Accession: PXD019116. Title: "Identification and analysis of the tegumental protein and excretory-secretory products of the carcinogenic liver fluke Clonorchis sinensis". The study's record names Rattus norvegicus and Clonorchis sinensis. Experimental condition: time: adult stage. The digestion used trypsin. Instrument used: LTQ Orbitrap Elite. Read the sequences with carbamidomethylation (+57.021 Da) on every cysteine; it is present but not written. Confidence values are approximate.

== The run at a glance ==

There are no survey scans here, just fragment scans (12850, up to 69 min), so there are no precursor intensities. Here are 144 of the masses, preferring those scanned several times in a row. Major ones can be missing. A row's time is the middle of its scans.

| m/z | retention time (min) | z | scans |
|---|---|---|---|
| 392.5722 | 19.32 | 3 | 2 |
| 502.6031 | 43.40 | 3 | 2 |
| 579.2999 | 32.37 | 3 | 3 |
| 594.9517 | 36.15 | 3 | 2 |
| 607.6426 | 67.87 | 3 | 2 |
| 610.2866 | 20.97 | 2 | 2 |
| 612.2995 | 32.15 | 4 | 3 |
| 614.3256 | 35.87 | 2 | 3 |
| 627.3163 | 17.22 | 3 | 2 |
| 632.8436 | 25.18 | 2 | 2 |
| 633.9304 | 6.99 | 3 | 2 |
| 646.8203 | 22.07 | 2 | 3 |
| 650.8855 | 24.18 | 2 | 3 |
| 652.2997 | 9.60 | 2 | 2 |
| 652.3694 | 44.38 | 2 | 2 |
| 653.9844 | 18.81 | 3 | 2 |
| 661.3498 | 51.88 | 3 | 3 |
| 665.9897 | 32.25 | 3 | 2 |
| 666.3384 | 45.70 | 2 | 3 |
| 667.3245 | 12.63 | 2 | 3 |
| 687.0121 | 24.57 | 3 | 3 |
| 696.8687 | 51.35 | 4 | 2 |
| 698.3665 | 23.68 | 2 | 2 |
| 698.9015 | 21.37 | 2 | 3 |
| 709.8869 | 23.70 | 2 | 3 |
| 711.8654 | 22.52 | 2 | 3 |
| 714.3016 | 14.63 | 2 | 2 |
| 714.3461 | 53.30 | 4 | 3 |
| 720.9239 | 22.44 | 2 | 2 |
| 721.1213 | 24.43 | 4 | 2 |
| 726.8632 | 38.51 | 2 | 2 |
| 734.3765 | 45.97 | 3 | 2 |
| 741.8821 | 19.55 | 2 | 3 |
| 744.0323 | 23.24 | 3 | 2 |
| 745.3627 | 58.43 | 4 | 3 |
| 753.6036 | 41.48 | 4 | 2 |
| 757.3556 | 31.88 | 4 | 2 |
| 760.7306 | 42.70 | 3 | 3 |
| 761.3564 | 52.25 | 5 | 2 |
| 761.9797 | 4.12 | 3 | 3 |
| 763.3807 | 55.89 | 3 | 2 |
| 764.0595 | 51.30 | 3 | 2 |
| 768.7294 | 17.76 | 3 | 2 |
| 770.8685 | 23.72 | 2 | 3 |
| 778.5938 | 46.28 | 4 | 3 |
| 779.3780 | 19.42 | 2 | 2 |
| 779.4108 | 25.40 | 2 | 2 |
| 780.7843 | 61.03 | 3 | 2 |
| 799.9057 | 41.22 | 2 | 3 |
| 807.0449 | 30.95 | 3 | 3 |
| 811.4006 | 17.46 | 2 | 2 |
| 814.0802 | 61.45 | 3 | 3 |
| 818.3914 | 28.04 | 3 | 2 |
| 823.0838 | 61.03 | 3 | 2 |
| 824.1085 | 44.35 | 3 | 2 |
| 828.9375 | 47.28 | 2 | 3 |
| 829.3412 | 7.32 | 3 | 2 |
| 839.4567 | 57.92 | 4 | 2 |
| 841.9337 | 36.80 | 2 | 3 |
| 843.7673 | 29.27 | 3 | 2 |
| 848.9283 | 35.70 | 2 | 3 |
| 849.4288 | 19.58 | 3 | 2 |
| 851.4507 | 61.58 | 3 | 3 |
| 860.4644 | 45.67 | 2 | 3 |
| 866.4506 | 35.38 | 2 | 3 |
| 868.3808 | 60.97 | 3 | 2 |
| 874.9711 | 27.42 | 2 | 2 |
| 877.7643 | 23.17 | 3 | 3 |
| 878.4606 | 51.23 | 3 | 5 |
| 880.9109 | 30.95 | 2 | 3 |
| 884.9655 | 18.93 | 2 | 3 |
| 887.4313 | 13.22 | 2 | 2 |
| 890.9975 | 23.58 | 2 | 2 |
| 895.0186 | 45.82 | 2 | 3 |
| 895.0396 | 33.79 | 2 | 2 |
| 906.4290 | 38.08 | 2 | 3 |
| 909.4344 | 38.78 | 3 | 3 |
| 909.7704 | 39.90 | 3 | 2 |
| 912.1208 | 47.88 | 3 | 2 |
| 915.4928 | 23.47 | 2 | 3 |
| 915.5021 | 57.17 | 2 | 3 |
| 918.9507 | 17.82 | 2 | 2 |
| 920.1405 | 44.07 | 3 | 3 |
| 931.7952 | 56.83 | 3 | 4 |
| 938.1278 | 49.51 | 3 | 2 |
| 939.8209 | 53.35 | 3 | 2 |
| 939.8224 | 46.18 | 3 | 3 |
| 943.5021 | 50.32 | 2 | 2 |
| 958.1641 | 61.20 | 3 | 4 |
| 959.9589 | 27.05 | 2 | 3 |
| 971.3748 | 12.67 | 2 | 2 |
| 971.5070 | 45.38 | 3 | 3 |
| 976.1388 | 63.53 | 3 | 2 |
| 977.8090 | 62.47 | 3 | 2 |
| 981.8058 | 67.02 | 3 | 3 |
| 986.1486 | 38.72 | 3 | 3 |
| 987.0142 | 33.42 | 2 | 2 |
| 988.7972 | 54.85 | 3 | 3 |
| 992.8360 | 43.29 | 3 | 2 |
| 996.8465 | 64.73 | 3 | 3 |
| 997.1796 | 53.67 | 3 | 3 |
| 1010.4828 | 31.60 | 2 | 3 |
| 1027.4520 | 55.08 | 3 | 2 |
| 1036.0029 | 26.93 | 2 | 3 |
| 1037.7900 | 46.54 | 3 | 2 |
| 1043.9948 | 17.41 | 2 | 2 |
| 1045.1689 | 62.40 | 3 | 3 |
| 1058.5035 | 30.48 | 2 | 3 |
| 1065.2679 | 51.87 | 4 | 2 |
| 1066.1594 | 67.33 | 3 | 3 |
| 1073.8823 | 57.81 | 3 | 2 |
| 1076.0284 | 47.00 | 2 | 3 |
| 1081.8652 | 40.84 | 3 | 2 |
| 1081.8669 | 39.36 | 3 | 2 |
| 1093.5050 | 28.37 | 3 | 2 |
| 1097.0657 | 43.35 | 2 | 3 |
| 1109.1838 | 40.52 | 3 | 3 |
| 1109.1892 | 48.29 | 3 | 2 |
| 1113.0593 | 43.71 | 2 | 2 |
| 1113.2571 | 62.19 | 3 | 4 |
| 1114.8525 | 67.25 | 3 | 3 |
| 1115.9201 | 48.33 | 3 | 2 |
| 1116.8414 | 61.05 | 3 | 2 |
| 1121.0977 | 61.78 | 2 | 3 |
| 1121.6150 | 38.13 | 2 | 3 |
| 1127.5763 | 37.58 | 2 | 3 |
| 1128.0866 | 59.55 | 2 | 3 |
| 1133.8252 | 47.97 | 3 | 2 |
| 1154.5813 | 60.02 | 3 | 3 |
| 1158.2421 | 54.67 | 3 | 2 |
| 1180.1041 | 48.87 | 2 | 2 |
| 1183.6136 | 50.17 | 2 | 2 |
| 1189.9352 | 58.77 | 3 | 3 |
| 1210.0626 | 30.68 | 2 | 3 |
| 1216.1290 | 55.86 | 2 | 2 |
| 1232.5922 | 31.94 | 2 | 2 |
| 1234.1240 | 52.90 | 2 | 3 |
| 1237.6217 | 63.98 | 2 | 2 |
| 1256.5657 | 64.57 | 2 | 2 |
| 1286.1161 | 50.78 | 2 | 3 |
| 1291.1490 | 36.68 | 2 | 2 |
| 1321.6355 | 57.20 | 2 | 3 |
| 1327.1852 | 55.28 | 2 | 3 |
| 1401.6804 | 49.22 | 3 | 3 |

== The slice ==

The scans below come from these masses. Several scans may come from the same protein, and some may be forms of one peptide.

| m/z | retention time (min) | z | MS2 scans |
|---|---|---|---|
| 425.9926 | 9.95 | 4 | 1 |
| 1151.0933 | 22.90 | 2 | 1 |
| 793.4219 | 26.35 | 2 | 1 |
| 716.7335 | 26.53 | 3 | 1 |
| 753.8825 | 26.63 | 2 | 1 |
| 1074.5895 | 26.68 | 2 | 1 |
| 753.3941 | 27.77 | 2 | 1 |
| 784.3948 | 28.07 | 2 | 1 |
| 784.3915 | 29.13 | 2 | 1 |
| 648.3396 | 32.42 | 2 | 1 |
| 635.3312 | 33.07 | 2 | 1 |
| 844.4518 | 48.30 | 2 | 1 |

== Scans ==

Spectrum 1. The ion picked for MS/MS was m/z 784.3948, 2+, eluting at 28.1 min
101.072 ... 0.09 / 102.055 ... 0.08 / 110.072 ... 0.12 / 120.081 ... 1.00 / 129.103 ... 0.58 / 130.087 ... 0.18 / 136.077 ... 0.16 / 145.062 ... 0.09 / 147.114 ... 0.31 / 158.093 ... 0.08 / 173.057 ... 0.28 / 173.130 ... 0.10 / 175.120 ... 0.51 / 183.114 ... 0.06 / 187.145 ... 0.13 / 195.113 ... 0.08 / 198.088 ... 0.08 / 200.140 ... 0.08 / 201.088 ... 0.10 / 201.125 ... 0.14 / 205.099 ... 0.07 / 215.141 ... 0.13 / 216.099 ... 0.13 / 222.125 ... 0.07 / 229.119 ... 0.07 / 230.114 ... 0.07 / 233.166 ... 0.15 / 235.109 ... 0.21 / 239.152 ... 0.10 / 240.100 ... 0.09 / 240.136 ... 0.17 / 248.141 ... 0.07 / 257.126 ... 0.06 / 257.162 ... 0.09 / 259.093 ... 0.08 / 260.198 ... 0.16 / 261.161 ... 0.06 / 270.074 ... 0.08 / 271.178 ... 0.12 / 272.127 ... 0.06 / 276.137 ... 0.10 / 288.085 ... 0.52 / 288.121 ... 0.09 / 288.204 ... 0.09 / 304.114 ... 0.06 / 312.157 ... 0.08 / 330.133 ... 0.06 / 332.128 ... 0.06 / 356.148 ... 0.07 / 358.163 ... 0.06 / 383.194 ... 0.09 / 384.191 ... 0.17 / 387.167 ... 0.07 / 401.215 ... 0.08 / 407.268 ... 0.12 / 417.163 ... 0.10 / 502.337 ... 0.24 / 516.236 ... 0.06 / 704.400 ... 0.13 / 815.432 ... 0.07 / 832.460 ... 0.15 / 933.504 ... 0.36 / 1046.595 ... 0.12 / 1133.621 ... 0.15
Candidate: DGDFSLTQSDTILR
Posterior probability: 0.99
Protein: glutathione transferase (CSKR_110693, A0A8T1LZY7)
Explained peaks: 120.081 (immonium F), 288.085 (b(3)), 175.120 (y(1)), 933.504 (y(8)), 173.057 (b(2)), 502.337 (y(4)), 235.109 (int(FS)), 832.460 (y(7)), 1133.621 (y(10)), 201.125 (int(SL)), 187.145 (int(LT-CO)), 216.099 (int(QS)), 215.141 (int(LT)), 704.400 (y(6)), 271.178 (y(2)-NH3), 1046.595 (y(9)), 173.130 (int(SL-CO)), 288.204 (y(2)), 101.072 (immonium Q), 145.062 (a(2)), 270.074 (b(3)-H2O), 158.093 (y(1)-NH3), 198.088 (int(QS-H2O)), 230.114 (int(TQ)), 815.432 (y(7)-NH3), 304.114 (int(SDT)), 183.114 (int(SL-H2O))

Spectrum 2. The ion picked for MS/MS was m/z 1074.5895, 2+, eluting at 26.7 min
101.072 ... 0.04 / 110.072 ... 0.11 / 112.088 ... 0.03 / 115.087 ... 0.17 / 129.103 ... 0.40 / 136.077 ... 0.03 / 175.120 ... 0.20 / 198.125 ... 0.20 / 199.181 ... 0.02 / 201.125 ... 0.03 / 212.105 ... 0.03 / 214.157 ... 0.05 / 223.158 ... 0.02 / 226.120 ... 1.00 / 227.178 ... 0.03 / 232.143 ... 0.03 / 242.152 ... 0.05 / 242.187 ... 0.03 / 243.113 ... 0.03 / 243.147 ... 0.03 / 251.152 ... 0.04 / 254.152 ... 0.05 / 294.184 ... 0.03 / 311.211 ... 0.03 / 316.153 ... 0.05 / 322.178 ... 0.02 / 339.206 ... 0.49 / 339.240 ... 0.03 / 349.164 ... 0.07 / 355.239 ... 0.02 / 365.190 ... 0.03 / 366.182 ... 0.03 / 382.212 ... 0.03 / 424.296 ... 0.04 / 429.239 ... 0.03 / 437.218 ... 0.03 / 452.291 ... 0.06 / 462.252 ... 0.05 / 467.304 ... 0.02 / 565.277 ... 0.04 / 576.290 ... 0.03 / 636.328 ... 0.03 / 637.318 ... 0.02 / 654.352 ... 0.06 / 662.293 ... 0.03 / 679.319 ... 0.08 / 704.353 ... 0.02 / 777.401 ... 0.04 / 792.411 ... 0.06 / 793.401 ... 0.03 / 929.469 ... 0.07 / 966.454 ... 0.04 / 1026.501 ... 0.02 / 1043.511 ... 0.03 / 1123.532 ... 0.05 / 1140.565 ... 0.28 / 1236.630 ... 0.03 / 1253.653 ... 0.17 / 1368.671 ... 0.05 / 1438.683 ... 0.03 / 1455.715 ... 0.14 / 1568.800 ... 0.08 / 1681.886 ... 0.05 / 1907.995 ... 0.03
Candidate: LKPQLLSDLPNHLNQFDR
Posterior probability: 0.99
Protein: glutathione transferase (CSKR_110693, A0A8T1LZY7)
Explained peaks: 339.206 (int(PQL)), 1140.565 (y(9)), 175.120 (y(1)), 1253.653 (y(10)), 1455.715 (y(12)), 110.072 (immonium H), 1568.800 (y(13)), 679.319 (y(5)), 349.164 (int(PNH)), 929.469 (y(7)), 452.291 (int(PQLL)), 792.411 (y(6)), 654.352 (int(PQLLSD)), 1123.532 (y(9)-NH3), 462.252 (int(LPNH)), 1681.886 (y(14)), 316.153 (int(LSD)), 1368.671 (y(11)), 565.277 (y(4)), 101.072 (immonium Q), 429.239 (int(LLSD)), 437.218 (y(3)), 1043.511 (y(8)), 1236.630 (y(10)-NH3), 112.088 (immonium R-NH3), 339.240 (b(3)), 1438.683 (y(12)-NH3), 242.187 (b(2)), 662.293 (y(5)-NH3), 355.239 (int(QLL)), 467.304 (b(4)), 704.353 (int(PNHLNQ)), 1026.501 (y(8)-NH3)

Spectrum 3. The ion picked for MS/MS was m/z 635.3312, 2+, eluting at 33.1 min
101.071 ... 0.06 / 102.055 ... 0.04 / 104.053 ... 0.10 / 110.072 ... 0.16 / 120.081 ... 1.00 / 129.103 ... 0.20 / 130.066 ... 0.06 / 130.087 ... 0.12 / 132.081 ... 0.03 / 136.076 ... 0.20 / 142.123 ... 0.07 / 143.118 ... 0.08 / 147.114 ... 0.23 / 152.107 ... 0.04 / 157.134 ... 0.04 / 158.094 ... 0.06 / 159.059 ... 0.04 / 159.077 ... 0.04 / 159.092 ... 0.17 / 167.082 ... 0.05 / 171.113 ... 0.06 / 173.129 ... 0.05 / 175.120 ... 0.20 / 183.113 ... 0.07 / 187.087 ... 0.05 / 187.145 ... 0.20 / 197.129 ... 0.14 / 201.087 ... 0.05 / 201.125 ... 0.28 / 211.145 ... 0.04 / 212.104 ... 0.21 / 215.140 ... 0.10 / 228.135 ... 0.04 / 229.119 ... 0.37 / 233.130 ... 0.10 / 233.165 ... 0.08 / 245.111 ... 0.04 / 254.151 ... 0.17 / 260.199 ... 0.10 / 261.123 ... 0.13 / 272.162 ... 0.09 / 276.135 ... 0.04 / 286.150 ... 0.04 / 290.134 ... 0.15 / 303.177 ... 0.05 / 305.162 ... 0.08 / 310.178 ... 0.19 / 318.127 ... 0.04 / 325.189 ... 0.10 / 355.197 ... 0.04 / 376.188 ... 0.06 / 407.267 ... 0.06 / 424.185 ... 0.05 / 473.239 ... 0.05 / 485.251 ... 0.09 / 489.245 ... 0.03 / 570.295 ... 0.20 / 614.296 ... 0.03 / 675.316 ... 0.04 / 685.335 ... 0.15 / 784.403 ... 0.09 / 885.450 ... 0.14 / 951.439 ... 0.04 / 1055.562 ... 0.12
Candidate: LDFPNLPYYK
Posterior probability: 0.99
Protein: glutathione transferase (CSKR_110693, A0A8T1LZY7)
Explained peaks: 120.081 (immonium F), 229.119 (b(2)), 201.125 (a(2)), 147.114 (y(1)), 136.076 (immonium Y), 570.295 (y(4)), 129.103 (y(1)-H2O), 310.178 (y(2)), 130.087 (y(1)-NH3), 325.189 (int(PNL)), 376.188 (b(3)), 473.239 (b(4)), 424.185 (int(PYY))

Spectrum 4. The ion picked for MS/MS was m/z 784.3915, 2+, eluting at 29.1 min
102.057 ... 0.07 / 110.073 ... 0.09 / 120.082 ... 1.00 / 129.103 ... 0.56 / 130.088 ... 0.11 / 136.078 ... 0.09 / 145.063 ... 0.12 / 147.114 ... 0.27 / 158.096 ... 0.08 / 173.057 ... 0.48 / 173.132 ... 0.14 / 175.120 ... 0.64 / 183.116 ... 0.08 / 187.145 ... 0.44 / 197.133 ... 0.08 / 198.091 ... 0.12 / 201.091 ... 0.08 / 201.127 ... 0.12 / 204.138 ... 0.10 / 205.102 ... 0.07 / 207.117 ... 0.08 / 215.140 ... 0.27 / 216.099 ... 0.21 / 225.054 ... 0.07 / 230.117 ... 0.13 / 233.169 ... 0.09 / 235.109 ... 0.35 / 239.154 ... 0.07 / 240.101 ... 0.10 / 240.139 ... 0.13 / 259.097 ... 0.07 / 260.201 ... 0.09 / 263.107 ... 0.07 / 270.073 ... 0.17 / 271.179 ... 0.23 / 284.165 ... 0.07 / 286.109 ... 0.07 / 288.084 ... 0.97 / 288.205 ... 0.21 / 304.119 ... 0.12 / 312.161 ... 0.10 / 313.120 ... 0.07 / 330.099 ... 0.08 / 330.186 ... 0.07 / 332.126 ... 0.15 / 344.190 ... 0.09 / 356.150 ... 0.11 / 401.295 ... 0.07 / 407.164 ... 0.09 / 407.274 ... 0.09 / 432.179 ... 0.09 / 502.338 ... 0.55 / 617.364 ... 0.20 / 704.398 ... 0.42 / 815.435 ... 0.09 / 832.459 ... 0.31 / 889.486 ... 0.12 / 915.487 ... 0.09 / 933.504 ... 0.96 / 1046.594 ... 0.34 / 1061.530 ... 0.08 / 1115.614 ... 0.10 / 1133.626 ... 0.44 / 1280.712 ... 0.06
The same precursor as scan 1. Recurring here: that scan's y(1), y(2), y(4), y(6), y(7), y(8), y(9) and y(10).
Candidate: DGDFSLTQSDTILR
Posterior probability: 0.99
Protein: glutathione transferase (CSKR_110693, A0A8T1LZY7)
Explained peaks: 120.082 (immonium F), 288.084 (b(3)), 933.504 (y(8)), 175.120 (y(1)), 502.338 (y(4)), 173.057 (b(2)), 187.145 (int(LT-CO)), 1133.626 (y(10)), 704.398 (y(6)), 235.109 (int(FS)), 1046.594 (y(9)), 832.459 (y(7)), 215.140 (int(LT)), 271.179 (y(2)-NH3), 216.099 (int(QS)), 288.205 (y(2)), 617.364 (y(5)), 270.073 (b(3)-H2O), 230.117 (int(TQ)), 198.091 (int(QS-H2O)), 145.063 (a(2)), 1115.614 (y(10)-H2O), 915.487 (y(8)-H2O), 432.179 (int(TQSD)), 815.435 (y(7)-NH3), 158.096 (y(1)-NH3), 263.107 (int(DF))

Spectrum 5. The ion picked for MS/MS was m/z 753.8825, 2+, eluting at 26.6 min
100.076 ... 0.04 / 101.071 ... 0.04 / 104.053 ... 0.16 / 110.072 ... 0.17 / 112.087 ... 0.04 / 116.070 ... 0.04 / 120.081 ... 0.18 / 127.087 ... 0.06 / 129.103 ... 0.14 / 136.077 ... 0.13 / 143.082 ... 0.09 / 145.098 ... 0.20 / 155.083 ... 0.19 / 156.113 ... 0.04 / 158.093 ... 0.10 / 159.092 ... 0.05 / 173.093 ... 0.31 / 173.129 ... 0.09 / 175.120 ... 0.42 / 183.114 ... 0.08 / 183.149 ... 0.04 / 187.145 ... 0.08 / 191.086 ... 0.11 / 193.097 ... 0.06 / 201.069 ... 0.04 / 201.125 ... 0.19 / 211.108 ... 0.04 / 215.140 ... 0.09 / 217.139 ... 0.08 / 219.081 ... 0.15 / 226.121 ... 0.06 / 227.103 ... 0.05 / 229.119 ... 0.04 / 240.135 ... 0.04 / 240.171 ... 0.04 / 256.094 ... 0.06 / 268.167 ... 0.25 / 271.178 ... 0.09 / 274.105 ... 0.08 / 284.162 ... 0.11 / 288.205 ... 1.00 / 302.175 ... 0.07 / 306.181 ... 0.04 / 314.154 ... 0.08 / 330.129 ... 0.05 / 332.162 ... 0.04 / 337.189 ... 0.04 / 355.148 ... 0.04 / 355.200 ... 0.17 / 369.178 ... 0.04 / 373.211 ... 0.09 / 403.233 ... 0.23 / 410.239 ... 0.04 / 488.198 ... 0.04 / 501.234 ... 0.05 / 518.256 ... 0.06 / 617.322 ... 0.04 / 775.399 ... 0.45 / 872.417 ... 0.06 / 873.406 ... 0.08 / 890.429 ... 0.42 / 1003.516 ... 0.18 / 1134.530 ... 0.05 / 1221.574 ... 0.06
Candidate: ATLSMLN[+0.9840]GTVDDLR
Posterior probability: 0.99
Protein: glutathione transferase (CSKR_110693, A0A8T1LZY7)
Explained peaks: 288.205 (y(2)), 775.399 (y(7)), 175.120 (y(1)), 890.429 (b(9)), 173.093 (b(2)), 268.167 (b(3)-H2O), 403.233 (y(3)), 145.098 (a(2)), 201.125 (int(LS)), 155.083 (b(2)-H2O), 1003.516 (y(9)), 355.200 (b(4)-H2O), 104.053 (immonium M), 219.081 (int(SM)), 191.086 (int(SM-CO)), 284.162 (int(TLS-H2O)), 158.093 (y(1)-NH3), 215.140 (int(TL)), 271.178 (y(2)-NH3), 373.211 (b(4)), 173.129 (int(LS-CO)), 873.406 (b(9)-NH3), 183.114 (int(LS-H2O)), 187.145 (int(TL-CO)), 274.105 (int(N[+0.9840]GT)), 302.175 (int(TLS)), 872.417 (b(9)-H2O), 256.094 (int(N[+0.9840]GT-H2O)), 1221.574 (y(11)), 518.256 (y(4)), 1134.530 (y(10)), 501.234 (y(4)-NH3), 330.129 (int(VDD)), 112.087 (immonium R-NH3), 201.069 (int(SM-H2O)), 617.322 (b(6)), 229.119 (int(LN[+0.9840]))

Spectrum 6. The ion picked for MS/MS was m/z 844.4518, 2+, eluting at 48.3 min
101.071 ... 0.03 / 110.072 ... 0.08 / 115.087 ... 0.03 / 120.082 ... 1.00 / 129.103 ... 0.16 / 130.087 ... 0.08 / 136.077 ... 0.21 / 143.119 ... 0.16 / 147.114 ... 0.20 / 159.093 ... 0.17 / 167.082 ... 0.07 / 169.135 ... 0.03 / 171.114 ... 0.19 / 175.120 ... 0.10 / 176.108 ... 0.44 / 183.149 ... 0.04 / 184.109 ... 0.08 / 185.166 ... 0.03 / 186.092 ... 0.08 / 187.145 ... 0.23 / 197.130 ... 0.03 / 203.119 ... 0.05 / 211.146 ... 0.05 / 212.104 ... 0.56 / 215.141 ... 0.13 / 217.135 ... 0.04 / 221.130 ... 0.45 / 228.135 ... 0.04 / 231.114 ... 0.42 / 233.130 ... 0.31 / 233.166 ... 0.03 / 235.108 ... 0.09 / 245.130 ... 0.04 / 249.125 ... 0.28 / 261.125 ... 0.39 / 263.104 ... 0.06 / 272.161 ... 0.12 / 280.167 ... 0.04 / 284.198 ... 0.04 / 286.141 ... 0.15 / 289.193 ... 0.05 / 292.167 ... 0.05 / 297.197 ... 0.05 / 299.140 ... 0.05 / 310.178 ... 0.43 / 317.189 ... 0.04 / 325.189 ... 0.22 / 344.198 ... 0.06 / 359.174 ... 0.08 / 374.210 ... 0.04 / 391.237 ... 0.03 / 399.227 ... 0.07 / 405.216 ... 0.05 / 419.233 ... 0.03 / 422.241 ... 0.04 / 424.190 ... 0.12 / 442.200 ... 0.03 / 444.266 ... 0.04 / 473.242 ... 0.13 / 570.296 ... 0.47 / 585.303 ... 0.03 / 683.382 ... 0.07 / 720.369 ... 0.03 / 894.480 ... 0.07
Compared with scan 3, this peptide measures about 418.24 Da heavier. Shared peaks include scan 3's y(1), y(2) and y(4).
Candidate: FTLGLDFPNLPYYK
Posterior probability: 0.99
Protein: glutathione transferase (CSKR_110693, A0A8T1LZY7)
Explained peaks: 120.082 (immonium F), 212.104 (int(PN)), 570.296 (y(4)), 221.130 (a(2)), 310.178 (y(2)), 231.114 (b(2)-H2O), 261.125 (int(PY)), 233.130 (int(PY-CO)), 249.125 (b(2)), 187.145 (int(TL-CO)), 325.189 (int(PNL)), 136.077 (immonium Y), 147.114 (y(1)), 171.114 (int(LG)), 129.103 (y(1)-H2O), 143.119 (int(LG-CO)), 286.141 (int(GLD)), 215.141 (int(TL)), 473.242 (y(3)), 424.190 (int(PYY)), 272.161 (int(TLG)), 235.108 (int(DF-CO)), 184.109 (int(PN-CO)), 359.174 (int(FPN)), 130.087 (y(1)-NH3), 683.382 (y(5)), 894.480 (y(7)), 399.227 (int(LGLD)), 344.198 (b(3)-H2O), 263.104 (int(DF)), 211.146 (int(LP)), 292.167 (y(2)-H2O), 374.210 (int(LPY)), 284.198 (int(LGL)), 183.149 (int(LP-CO)), 245.130 (int(FP)), 228.135 (int(NL)), 217.135 (int(FP-CO)), 422.241 (int(PNLP)), 419.233 (b(4)), 197.130 (int(TL-H2O)), 391.237 (a(4)), 585.303 (int(PNLPY))

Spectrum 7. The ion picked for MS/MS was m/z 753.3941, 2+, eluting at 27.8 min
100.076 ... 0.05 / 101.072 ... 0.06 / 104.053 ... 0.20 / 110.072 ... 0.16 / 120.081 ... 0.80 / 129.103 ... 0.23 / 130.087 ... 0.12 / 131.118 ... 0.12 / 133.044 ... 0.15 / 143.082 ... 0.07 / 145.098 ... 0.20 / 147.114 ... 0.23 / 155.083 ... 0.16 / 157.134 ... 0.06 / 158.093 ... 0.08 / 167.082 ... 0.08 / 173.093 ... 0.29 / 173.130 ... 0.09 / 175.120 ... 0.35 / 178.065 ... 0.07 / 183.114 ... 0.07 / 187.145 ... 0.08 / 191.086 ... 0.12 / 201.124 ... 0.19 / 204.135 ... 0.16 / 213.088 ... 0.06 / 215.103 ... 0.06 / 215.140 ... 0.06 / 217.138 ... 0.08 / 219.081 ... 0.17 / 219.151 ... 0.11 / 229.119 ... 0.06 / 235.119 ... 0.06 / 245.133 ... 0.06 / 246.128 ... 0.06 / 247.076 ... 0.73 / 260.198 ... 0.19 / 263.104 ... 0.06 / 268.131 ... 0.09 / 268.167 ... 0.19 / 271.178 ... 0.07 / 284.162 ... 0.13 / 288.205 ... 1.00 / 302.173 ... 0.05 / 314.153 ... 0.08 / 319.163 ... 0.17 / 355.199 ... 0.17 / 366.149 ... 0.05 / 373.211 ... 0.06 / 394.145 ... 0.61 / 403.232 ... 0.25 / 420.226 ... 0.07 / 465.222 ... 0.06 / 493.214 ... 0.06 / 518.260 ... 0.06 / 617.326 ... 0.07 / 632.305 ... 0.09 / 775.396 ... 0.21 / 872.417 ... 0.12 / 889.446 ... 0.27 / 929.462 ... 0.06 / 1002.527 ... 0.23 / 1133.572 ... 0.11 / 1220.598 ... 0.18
Against scan 5, this peptide measures about 0.98 Da lighter. The peaks in common include that scan's b(2), b(4), y(1), y(2), y(3), y(4) and y(7). Moved by the same mass: scan 5's b(9) to 889.446, y(9) to 1002.527, y(10) to 1133.572, y(11) to 1220.598.
Candidate: ATLSMLNGTVDDLR
Posterior probability: 0.99
Protein: glutathione transferase (CSKR_110693, A0A8T1LZY7)
Explained peaks: 288.205 (y(2)), 175.120 (y(1)), 173.093 (b(2)), 889.446 (b(9)), 403.232 (y(3)), 1002.527 (y(9)), 775.396 (y(7)), 145.098 (a(2)), 104.053 (immonium M), 268.167 (b(3)-H2O), 201.124 (int(LS)), 1220.598 (y(11)), 355.199 (b(4)-H2O), 219.081 (int(SM)), 155.083 (b(2)-H2O), 284.162 (int(TLS-H2O)), 872.417 (b(9)-NH3), 191.086 (int(SM-CO)), 1133.572 (y(10)), 173.130 (int(LS-CO)), 217.138 (int(ML-CO)), 187.145 (int(TL-CO)), 158.093 (y(1)-NH3), 183.114 (int(LS-H2O)), 271.178 (y(2)-NH3), 373.211 (b(4)), 229.119 (int(DL)), 518.260 (y(4)), 215.140 (int(TL)), 215.103 (int(VD)), 245.133 (int(ML)), 302.173 (int(TLS))

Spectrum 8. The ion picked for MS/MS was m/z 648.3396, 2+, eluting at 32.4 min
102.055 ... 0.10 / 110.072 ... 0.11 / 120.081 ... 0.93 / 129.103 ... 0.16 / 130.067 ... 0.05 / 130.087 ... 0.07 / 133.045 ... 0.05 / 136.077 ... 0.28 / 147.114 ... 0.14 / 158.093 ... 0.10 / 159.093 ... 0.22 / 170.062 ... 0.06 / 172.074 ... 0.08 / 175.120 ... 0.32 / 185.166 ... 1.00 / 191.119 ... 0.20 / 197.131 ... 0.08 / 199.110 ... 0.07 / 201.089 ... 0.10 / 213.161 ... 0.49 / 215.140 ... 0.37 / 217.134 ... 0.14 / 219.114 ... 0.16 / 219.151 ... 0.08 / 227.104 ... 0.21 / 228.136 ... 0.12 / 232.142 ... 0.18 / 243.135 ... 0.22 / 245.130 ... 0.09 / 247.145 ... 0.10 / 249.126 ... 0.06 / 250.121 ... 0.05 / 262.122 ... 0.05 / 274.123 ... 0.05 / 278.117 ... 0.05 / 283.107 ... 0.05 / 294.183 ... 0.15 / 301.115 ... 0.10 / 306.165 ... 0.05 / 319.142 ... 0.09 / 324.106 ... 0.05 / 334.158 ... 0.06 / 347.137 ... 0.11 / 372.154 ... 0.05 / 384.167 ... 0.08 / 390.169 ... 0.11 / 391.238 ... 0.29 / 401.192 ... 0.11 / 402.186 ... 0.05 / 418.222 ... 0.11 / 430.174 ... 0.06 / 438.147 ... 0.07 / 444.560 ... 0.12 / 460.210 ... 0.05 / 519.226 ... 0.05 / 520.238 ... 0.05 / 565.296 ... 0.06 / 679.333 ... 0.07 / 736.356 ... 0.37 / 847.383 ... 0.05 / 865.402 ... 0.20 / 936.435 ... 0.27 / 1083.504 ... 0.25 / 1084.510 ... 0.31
Candidate: IVFAEGNFWGR
Posterior probability: 0.99
Protein: Ornithine aminotransferase (CSKR_107313, A0A8T1M9L3)
Explained peaks: 185.166 (a(2)), 120.081 (immonium F), 213.161 (b(2)), 736.356 (y(6)), 175.120 (y(1)), 1084.510 (y(9) isotope), 936.435 (y(8)), 1083.504 (y(9)), 159.093 (immonium W), 191.119 (int(FA-CO)), 865.402 (y(7)), 232.142 (y(2)), 219.114 (int(FA)), 401.192 (y(3)-NH3), 418.222 (y(3)), 158.093 (y(1)-NH3), 247.145 (int(VF)), 301.115 (int(EGN)), 201.089 (int(AE)), 102.055 (immonium E), 319.142 (int(GNF)), 219.151 (int(VF-CO)), 172.074 (int(GN)), 679.333 (y(5)), 565.296 (y(4)), 334.158 (int(FW)), 460.210 (y(8)-NH3++), 372.154 (int(AEGN)), 283.107 (int(EGN-H2O)), 847.383 (y(7)-H2O), 262.122 (int(NF))

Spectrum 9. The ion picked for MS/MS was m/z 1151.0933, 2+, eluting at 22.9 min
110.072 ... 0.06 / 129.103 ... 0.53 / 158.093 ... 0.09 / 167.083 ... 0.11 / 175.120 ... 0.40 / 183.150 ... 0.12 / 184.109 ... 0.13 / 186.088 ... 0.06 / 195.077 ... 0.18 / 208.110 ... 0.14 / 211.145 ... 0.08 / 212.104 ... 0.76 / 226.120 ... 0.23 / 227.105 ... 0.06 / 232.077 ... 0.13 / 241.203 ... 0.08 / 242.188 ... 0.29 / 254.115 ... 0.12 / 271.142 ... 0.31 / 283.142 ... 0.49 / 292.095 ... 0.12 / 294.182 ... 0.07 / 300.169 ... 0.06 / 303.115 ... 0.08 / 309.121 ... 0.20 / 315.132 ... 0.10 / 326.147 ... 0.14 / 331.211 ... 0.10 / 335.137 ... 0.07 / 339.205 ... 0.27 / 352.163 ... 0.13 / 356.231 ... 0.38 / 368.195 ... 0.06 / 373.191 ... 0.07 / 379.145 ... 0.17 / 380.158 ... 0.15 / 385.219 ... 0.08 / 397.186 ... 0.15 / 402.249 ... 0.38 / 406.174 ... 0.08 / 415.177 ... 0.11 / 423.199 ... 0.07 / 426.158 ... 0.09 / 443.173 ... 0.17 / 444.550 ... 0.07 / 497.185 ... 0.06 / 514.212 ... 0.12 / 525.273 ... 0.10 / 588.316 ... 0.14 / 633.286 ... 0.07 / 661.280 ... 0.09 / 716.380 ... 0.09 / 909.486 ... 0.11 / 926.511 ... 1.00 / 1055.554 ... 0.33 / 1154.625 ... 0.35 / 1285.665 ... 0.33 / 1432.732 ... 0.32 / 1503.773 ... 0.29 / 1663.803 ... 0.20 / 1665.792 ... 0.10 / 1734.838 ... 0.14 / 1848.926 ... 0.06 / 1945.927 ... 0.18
Candidate: LKNPNACAFMVEPIQGEAGVR
Posterior probability: 0.99
Protein: Ornithine aminotransferase (CSKR_107313, A0A8T1M9L3)
Explained peaks: 926.511 (y(9)), 212.104 (int(NP)), 283.142 (int(PNA)), 175.120 (y(1)), 356.231 (b(3)), 402.249 (y(4)), 1154.625 (y(11)), 1285.665 (y(12)), 1055.554 (y(10)), 1432.732 (y(13)), 242.188 (b(2)), 1503.773 (y(14)), 339.205 (b(3)-NH3), 1663.803 (y(15)), 1945.927 (y(18)), 443.173 (int(PNAC)), 379.145 (int(CAF)), 397.186 (int(NPNA)), 588.316 (y(6)), 326.147 (int(NPN)), 1734.838 (y(16)), 184.109 (int(NP-CO)), 232.077 (int(AC)), 183.150 (int(PI-CO)), 514.212 (int(PNACA)), 909.486 (y(9)-NH3), 315.132 (int(QGE)), 525.273 (int(PIQGE)), 331.211 (y(3)), 158.093 (y(1)-NH3), 661.280 (int(PNACAF)), 716.380 (y(7)), 211.145 (int(PI)), 303.115 (int(ACA)), 385.219 (y(4)-NH3), 186.088 (int(NA)), 227.105 (int(EP))

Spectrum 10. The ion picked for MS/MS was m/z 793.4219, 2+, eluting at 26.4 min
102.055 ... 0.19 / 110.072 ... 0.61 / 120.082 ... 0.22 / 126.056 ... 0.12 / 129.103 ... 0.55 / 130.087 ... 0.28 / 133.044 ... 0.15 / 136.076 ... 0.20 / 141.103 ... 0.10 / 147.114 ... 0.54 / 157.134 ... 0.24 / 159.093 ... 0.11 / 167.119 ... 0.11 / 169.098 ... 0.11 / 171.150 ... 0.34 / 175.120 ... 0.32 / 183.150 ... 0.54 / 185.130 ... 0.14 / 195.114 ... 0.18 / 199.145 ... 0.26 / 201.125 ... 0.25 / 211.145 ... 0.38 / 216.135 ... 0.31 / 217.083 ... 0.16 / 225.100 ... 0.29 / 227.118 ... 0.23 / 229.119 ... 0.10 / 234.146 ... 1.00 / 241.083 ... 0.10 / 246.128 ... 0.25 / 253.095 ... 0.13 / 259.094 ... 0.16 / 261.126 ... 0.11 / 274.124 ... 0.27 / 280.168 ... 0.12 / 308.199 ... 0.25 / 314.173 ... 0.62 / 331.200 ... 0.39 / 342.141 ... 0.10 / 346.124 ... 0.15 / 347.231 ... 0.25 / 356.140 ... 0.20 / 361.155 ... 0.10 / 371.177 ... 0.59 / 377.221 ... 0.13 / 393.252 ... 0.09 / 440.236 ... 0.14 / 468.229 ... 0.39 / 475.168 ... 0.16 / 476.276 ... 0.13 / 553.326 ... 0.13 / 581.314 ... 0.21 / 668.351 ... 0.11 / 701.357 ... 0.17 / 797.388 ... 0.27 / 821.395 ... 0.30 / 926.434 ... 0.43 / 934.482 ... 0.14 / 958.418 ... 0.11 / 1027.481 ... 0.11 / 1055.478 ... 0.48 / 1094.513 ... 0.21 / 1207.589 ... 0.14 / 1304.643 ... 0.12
Candidate: LAPPLCISEEELSK
Posterior probability: 0.99
Protein: Ornithine aminotransferase (CSKR_107313, A0A8T1M9L3)
Explained peaks: 234.146 (y(2)), 371.177 (int(PLC)), 129.103 (y(1)-H2O), 147.114 (y(1)), 468.229 (int(PPLC)), 216.135 (y(2)-H2O), 821.395 (y(7)), 130.087 (y(1)-NH3), 347.231 (y(3)), 308.199 (int(PPL)), 157.134 (a(2)), 1094.513 (y(9)), 581.314 (int(PPLCI)), 102.055 (immonium E), 701.357 (y(12)++), 475.168 (int(SEEE)), 133.044 (immonium C(cam)), 346.124 (int(SEE)), 185.130 (b(2)), 934.482 (y(8)), 1207.589 (y(10)), 476.276 (y(4)), 1304.643 (y(11)), 167.119 (b(2)-H2O), 668.351 (int(PPLCIS)), 361.155 (int(CIS))

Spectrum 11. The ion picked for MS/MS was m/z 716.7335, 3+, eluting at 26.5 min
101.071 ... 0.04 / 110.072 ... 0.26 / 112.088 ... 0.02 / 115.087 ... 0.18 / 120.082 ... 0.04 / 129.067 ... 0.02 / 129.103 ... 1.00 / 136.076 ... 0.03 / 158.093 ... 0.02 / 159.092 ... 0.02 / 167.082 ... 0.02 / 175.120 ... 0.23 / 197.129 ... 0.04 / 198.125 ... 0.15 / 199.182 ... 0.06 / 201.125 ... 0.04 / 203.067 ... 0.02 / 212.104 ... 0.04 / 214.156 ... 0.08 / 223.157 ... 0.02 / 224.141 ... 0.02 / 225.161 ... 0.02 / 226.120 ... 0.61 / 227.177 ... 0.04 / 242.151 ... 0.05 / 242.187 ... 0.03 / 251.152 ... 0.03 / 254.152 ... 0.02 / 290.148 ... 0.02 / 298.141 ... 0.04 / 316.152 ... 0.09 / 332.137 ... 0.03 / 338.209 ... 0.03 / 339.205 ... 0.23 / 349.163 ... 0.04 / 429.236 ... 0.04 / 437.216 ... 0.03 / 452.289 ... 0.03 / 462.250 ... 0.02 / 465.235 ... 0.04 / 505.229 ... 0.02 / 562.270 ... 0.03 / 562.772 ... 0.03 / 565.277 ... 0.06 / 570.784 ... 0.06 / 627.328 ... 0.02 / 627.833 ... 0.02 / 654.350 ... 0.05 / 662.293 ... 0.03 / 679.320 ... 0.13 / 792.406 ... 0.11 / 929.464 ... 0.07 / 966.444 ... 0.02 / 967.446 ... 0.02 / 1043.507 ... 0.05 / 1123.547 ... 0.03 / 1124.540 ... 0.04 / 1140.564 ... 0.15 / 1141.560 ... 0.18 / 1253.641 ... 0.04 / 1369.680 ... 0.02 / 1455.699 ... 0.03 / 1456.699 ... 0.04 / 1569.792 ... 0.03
Same neutral mass as scan 2, at another charge and at about the same time. Recurring here: scan 2's y(4), y(5), y(6), y(7), y(8), y(9), y(10) and y(12).
Candidate: LKPQLLSDLPNHLNQFDR
Posterior probability: 0.99
Protein: glutathione transferase (CSKR_110693, A0A8T1LZY7)
Explained peaks: 110.072 (immonium H), 339.205 (int(PQL)), 175.120 (y(1)), 1141.560 (y(9) isotope), 1140.564 (y(9)), 679.320 (y(5)), 792.406 (y(6)), 316.152 (int(LSD)), 929.464 (y(7)), 570.784 (y(9)++), 565.277 (y(4)), 654.350 (int(PQLLSD)), 1043.507 (y(8)), 120.082 (immonium F), 465.235 (y(7)++), 1456.699 (y(12) isotope), 1253.641 (y(10)), 349.163 (int(PNH)), 429.236 (int(LLSD)), 298.141 (int(LSD-H2O)), 101.071 (immonium Q), 242.187 (b(2)), 1123.547 (y(9)-NH3), 452.289 (int(PQLL)), 437.216 (y(3)), 562.772 (y(9)-NH3++ isotope), 662.293 (y(5)-NH3), 1455.699 (y(12)), 562.270 (y(9)-NH3++), 462.250 (int(LPNH)), 627.833 (y(10)++ isotope), 225.161 (b(2)-NH3), 158.093 (y(1)-NH3), 112.088 (immonium R-NH3), 627.328 (y(10)++), 290.148 (y(2))

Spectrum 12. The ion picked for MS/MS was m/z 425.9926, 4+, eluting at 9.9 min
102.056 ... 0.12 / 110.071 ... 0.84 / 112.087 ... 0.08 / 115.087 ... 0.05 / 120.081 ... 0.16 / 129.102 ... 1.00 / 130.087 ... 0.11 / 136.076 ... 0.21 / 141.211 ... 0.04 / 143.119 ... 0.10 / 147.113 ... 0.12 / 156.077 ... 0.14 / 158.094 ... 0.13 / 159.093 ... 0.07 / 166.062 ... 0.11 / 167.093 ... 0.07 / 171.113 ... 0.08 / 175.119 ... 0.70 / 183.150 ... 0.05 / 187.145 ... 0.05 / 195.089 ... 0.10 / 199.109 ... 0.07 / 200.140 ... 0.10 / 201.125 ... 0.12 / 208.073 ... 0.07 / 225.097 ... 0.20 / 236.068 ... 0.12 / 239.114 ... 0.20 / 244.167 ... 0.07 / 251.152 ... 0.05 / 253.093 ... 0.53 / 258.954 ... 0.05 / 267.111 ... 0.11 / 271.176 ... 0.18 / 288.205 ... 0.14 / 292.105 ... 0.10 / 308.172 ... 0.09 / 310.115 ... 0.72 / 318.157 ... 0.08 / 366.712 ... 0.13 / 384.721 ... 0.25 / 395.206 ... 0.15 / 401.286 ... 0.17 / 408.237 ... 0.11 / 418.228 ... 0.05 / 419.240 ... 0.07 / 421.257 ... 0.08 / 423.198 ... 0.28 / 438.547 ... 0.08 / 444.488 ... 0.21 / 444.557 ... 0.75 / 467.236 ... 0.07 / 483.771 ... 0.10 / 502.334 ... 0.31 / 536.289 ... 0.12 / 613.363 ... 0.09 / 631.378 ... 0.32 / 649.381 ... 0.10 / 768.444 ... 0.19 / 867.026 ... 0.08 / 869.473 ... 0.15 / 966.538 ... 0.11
Candidate: DHGLLAKPTHETIIR
Posterior probability: 0.99
Protein: Ornithine aminotransferase (CSKR_107313, A0A8T1M9L3)
Explained peaks: 110.071 (immonium H), 310.115 (b(3)), 175.119 (y(1)), 253.093 (b(2)), 631.378 (y(5)), 502.334 (y(4)), 423.198 (b(4)), 384.721 (y(6)++), 239.114 (int(TH)), 225.097 (a(2)), 768.444 (y(6)), 271.176 (y(2)-NH3), 401.286 (y(3)), 395.206 (a(4)), 869.473 (y(7)), 288.205 (y(2)), 158.094 (y(1)-NH3), 536.289 (b(5)), 102.056 (immonium E), 267.111 (int(HE)), 966.538 (y(8)), 195.089 (int(HG)), 143.119 (int(GL-CO)), 292.105 (b(3)-H2O), 483.771 (y(8)++), 200.140 (int(AK)), 308.172 (int(HGL)), 613.363 (y(5)-H2O), 171.113 (int(GL)), 112.087 (immonium R-NH3), 421.257 (int(HGLL)), 199.109 (int(PT)), 167.093 (int(HG-CO))

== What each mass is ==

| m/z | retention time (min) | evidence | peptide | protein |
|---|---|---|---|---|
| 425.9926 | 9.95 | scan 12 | DHGLLAKPTHETIIR | Ornithine aminotransferase (A0A8T1M9L3) |
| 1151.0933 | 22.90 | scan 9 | LKNPNACAFMVEPIQGEAGVR | Ornithine aminotransferase (A0A8T1M9L3) |
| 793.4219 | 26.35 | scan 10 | LAPPLCISEEELSK | Ornithine aminotransferase (A0A8T1M9L3) |
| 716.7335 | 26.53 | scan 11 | LKPQLLSDLPNHLNQFDR | glutathione transferase (A0A8T1LZY7) |
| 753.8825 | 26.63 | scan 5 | ATLSMLN[+0.9840]GTVDDLR | glutathione transferase (A0A8T1LZY7) |
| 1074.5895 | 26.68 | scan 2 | LKPQLLSDLPNHLNQFDR | glutathione transferase (A0A8T1LZY7) |
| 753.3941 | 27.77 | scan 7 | ATLSMLNGTVDDLR | glutathione transferase (A0A8T1LZY7) |
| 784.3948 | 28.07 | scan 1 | DGDFSLTQSDTILR | glutathione transferase (A0A8T1LZY7) |
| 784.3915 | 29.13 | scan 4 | DGDFSLTQSDTILR | glutathione transferase (A0A8T1LZY7) |
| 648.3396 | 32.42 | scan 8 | IVFAEGNFWGR | Ornithine aminotransferase (A0A8T1M9L3) |
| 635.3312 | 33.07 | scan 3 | LDFPNLPYYK | glutathione transferase (A0A8T1LZY7) |
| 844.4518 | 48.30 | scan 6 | FTLGLDFPNLPYYK | glutathione transferase (A0A8T1LZY7) |

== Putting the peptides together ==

- Scans 1, 2, 3, 4, 5, 6, 7 and 11: 5 peptides of glutathione transferase (CSKR_110693, A0A8T1LZY7). These scans cover residues 51-78, 95-108 and 123-140 of its 219 residues.
- Scans 8, 9, 10 and 12: 4 peptides of Ornithine aminotransferase (CSKR_107313, A0A8T1M9L3). These scans cover residues 168-178, 217-237 and 395-423 of its 437 residues.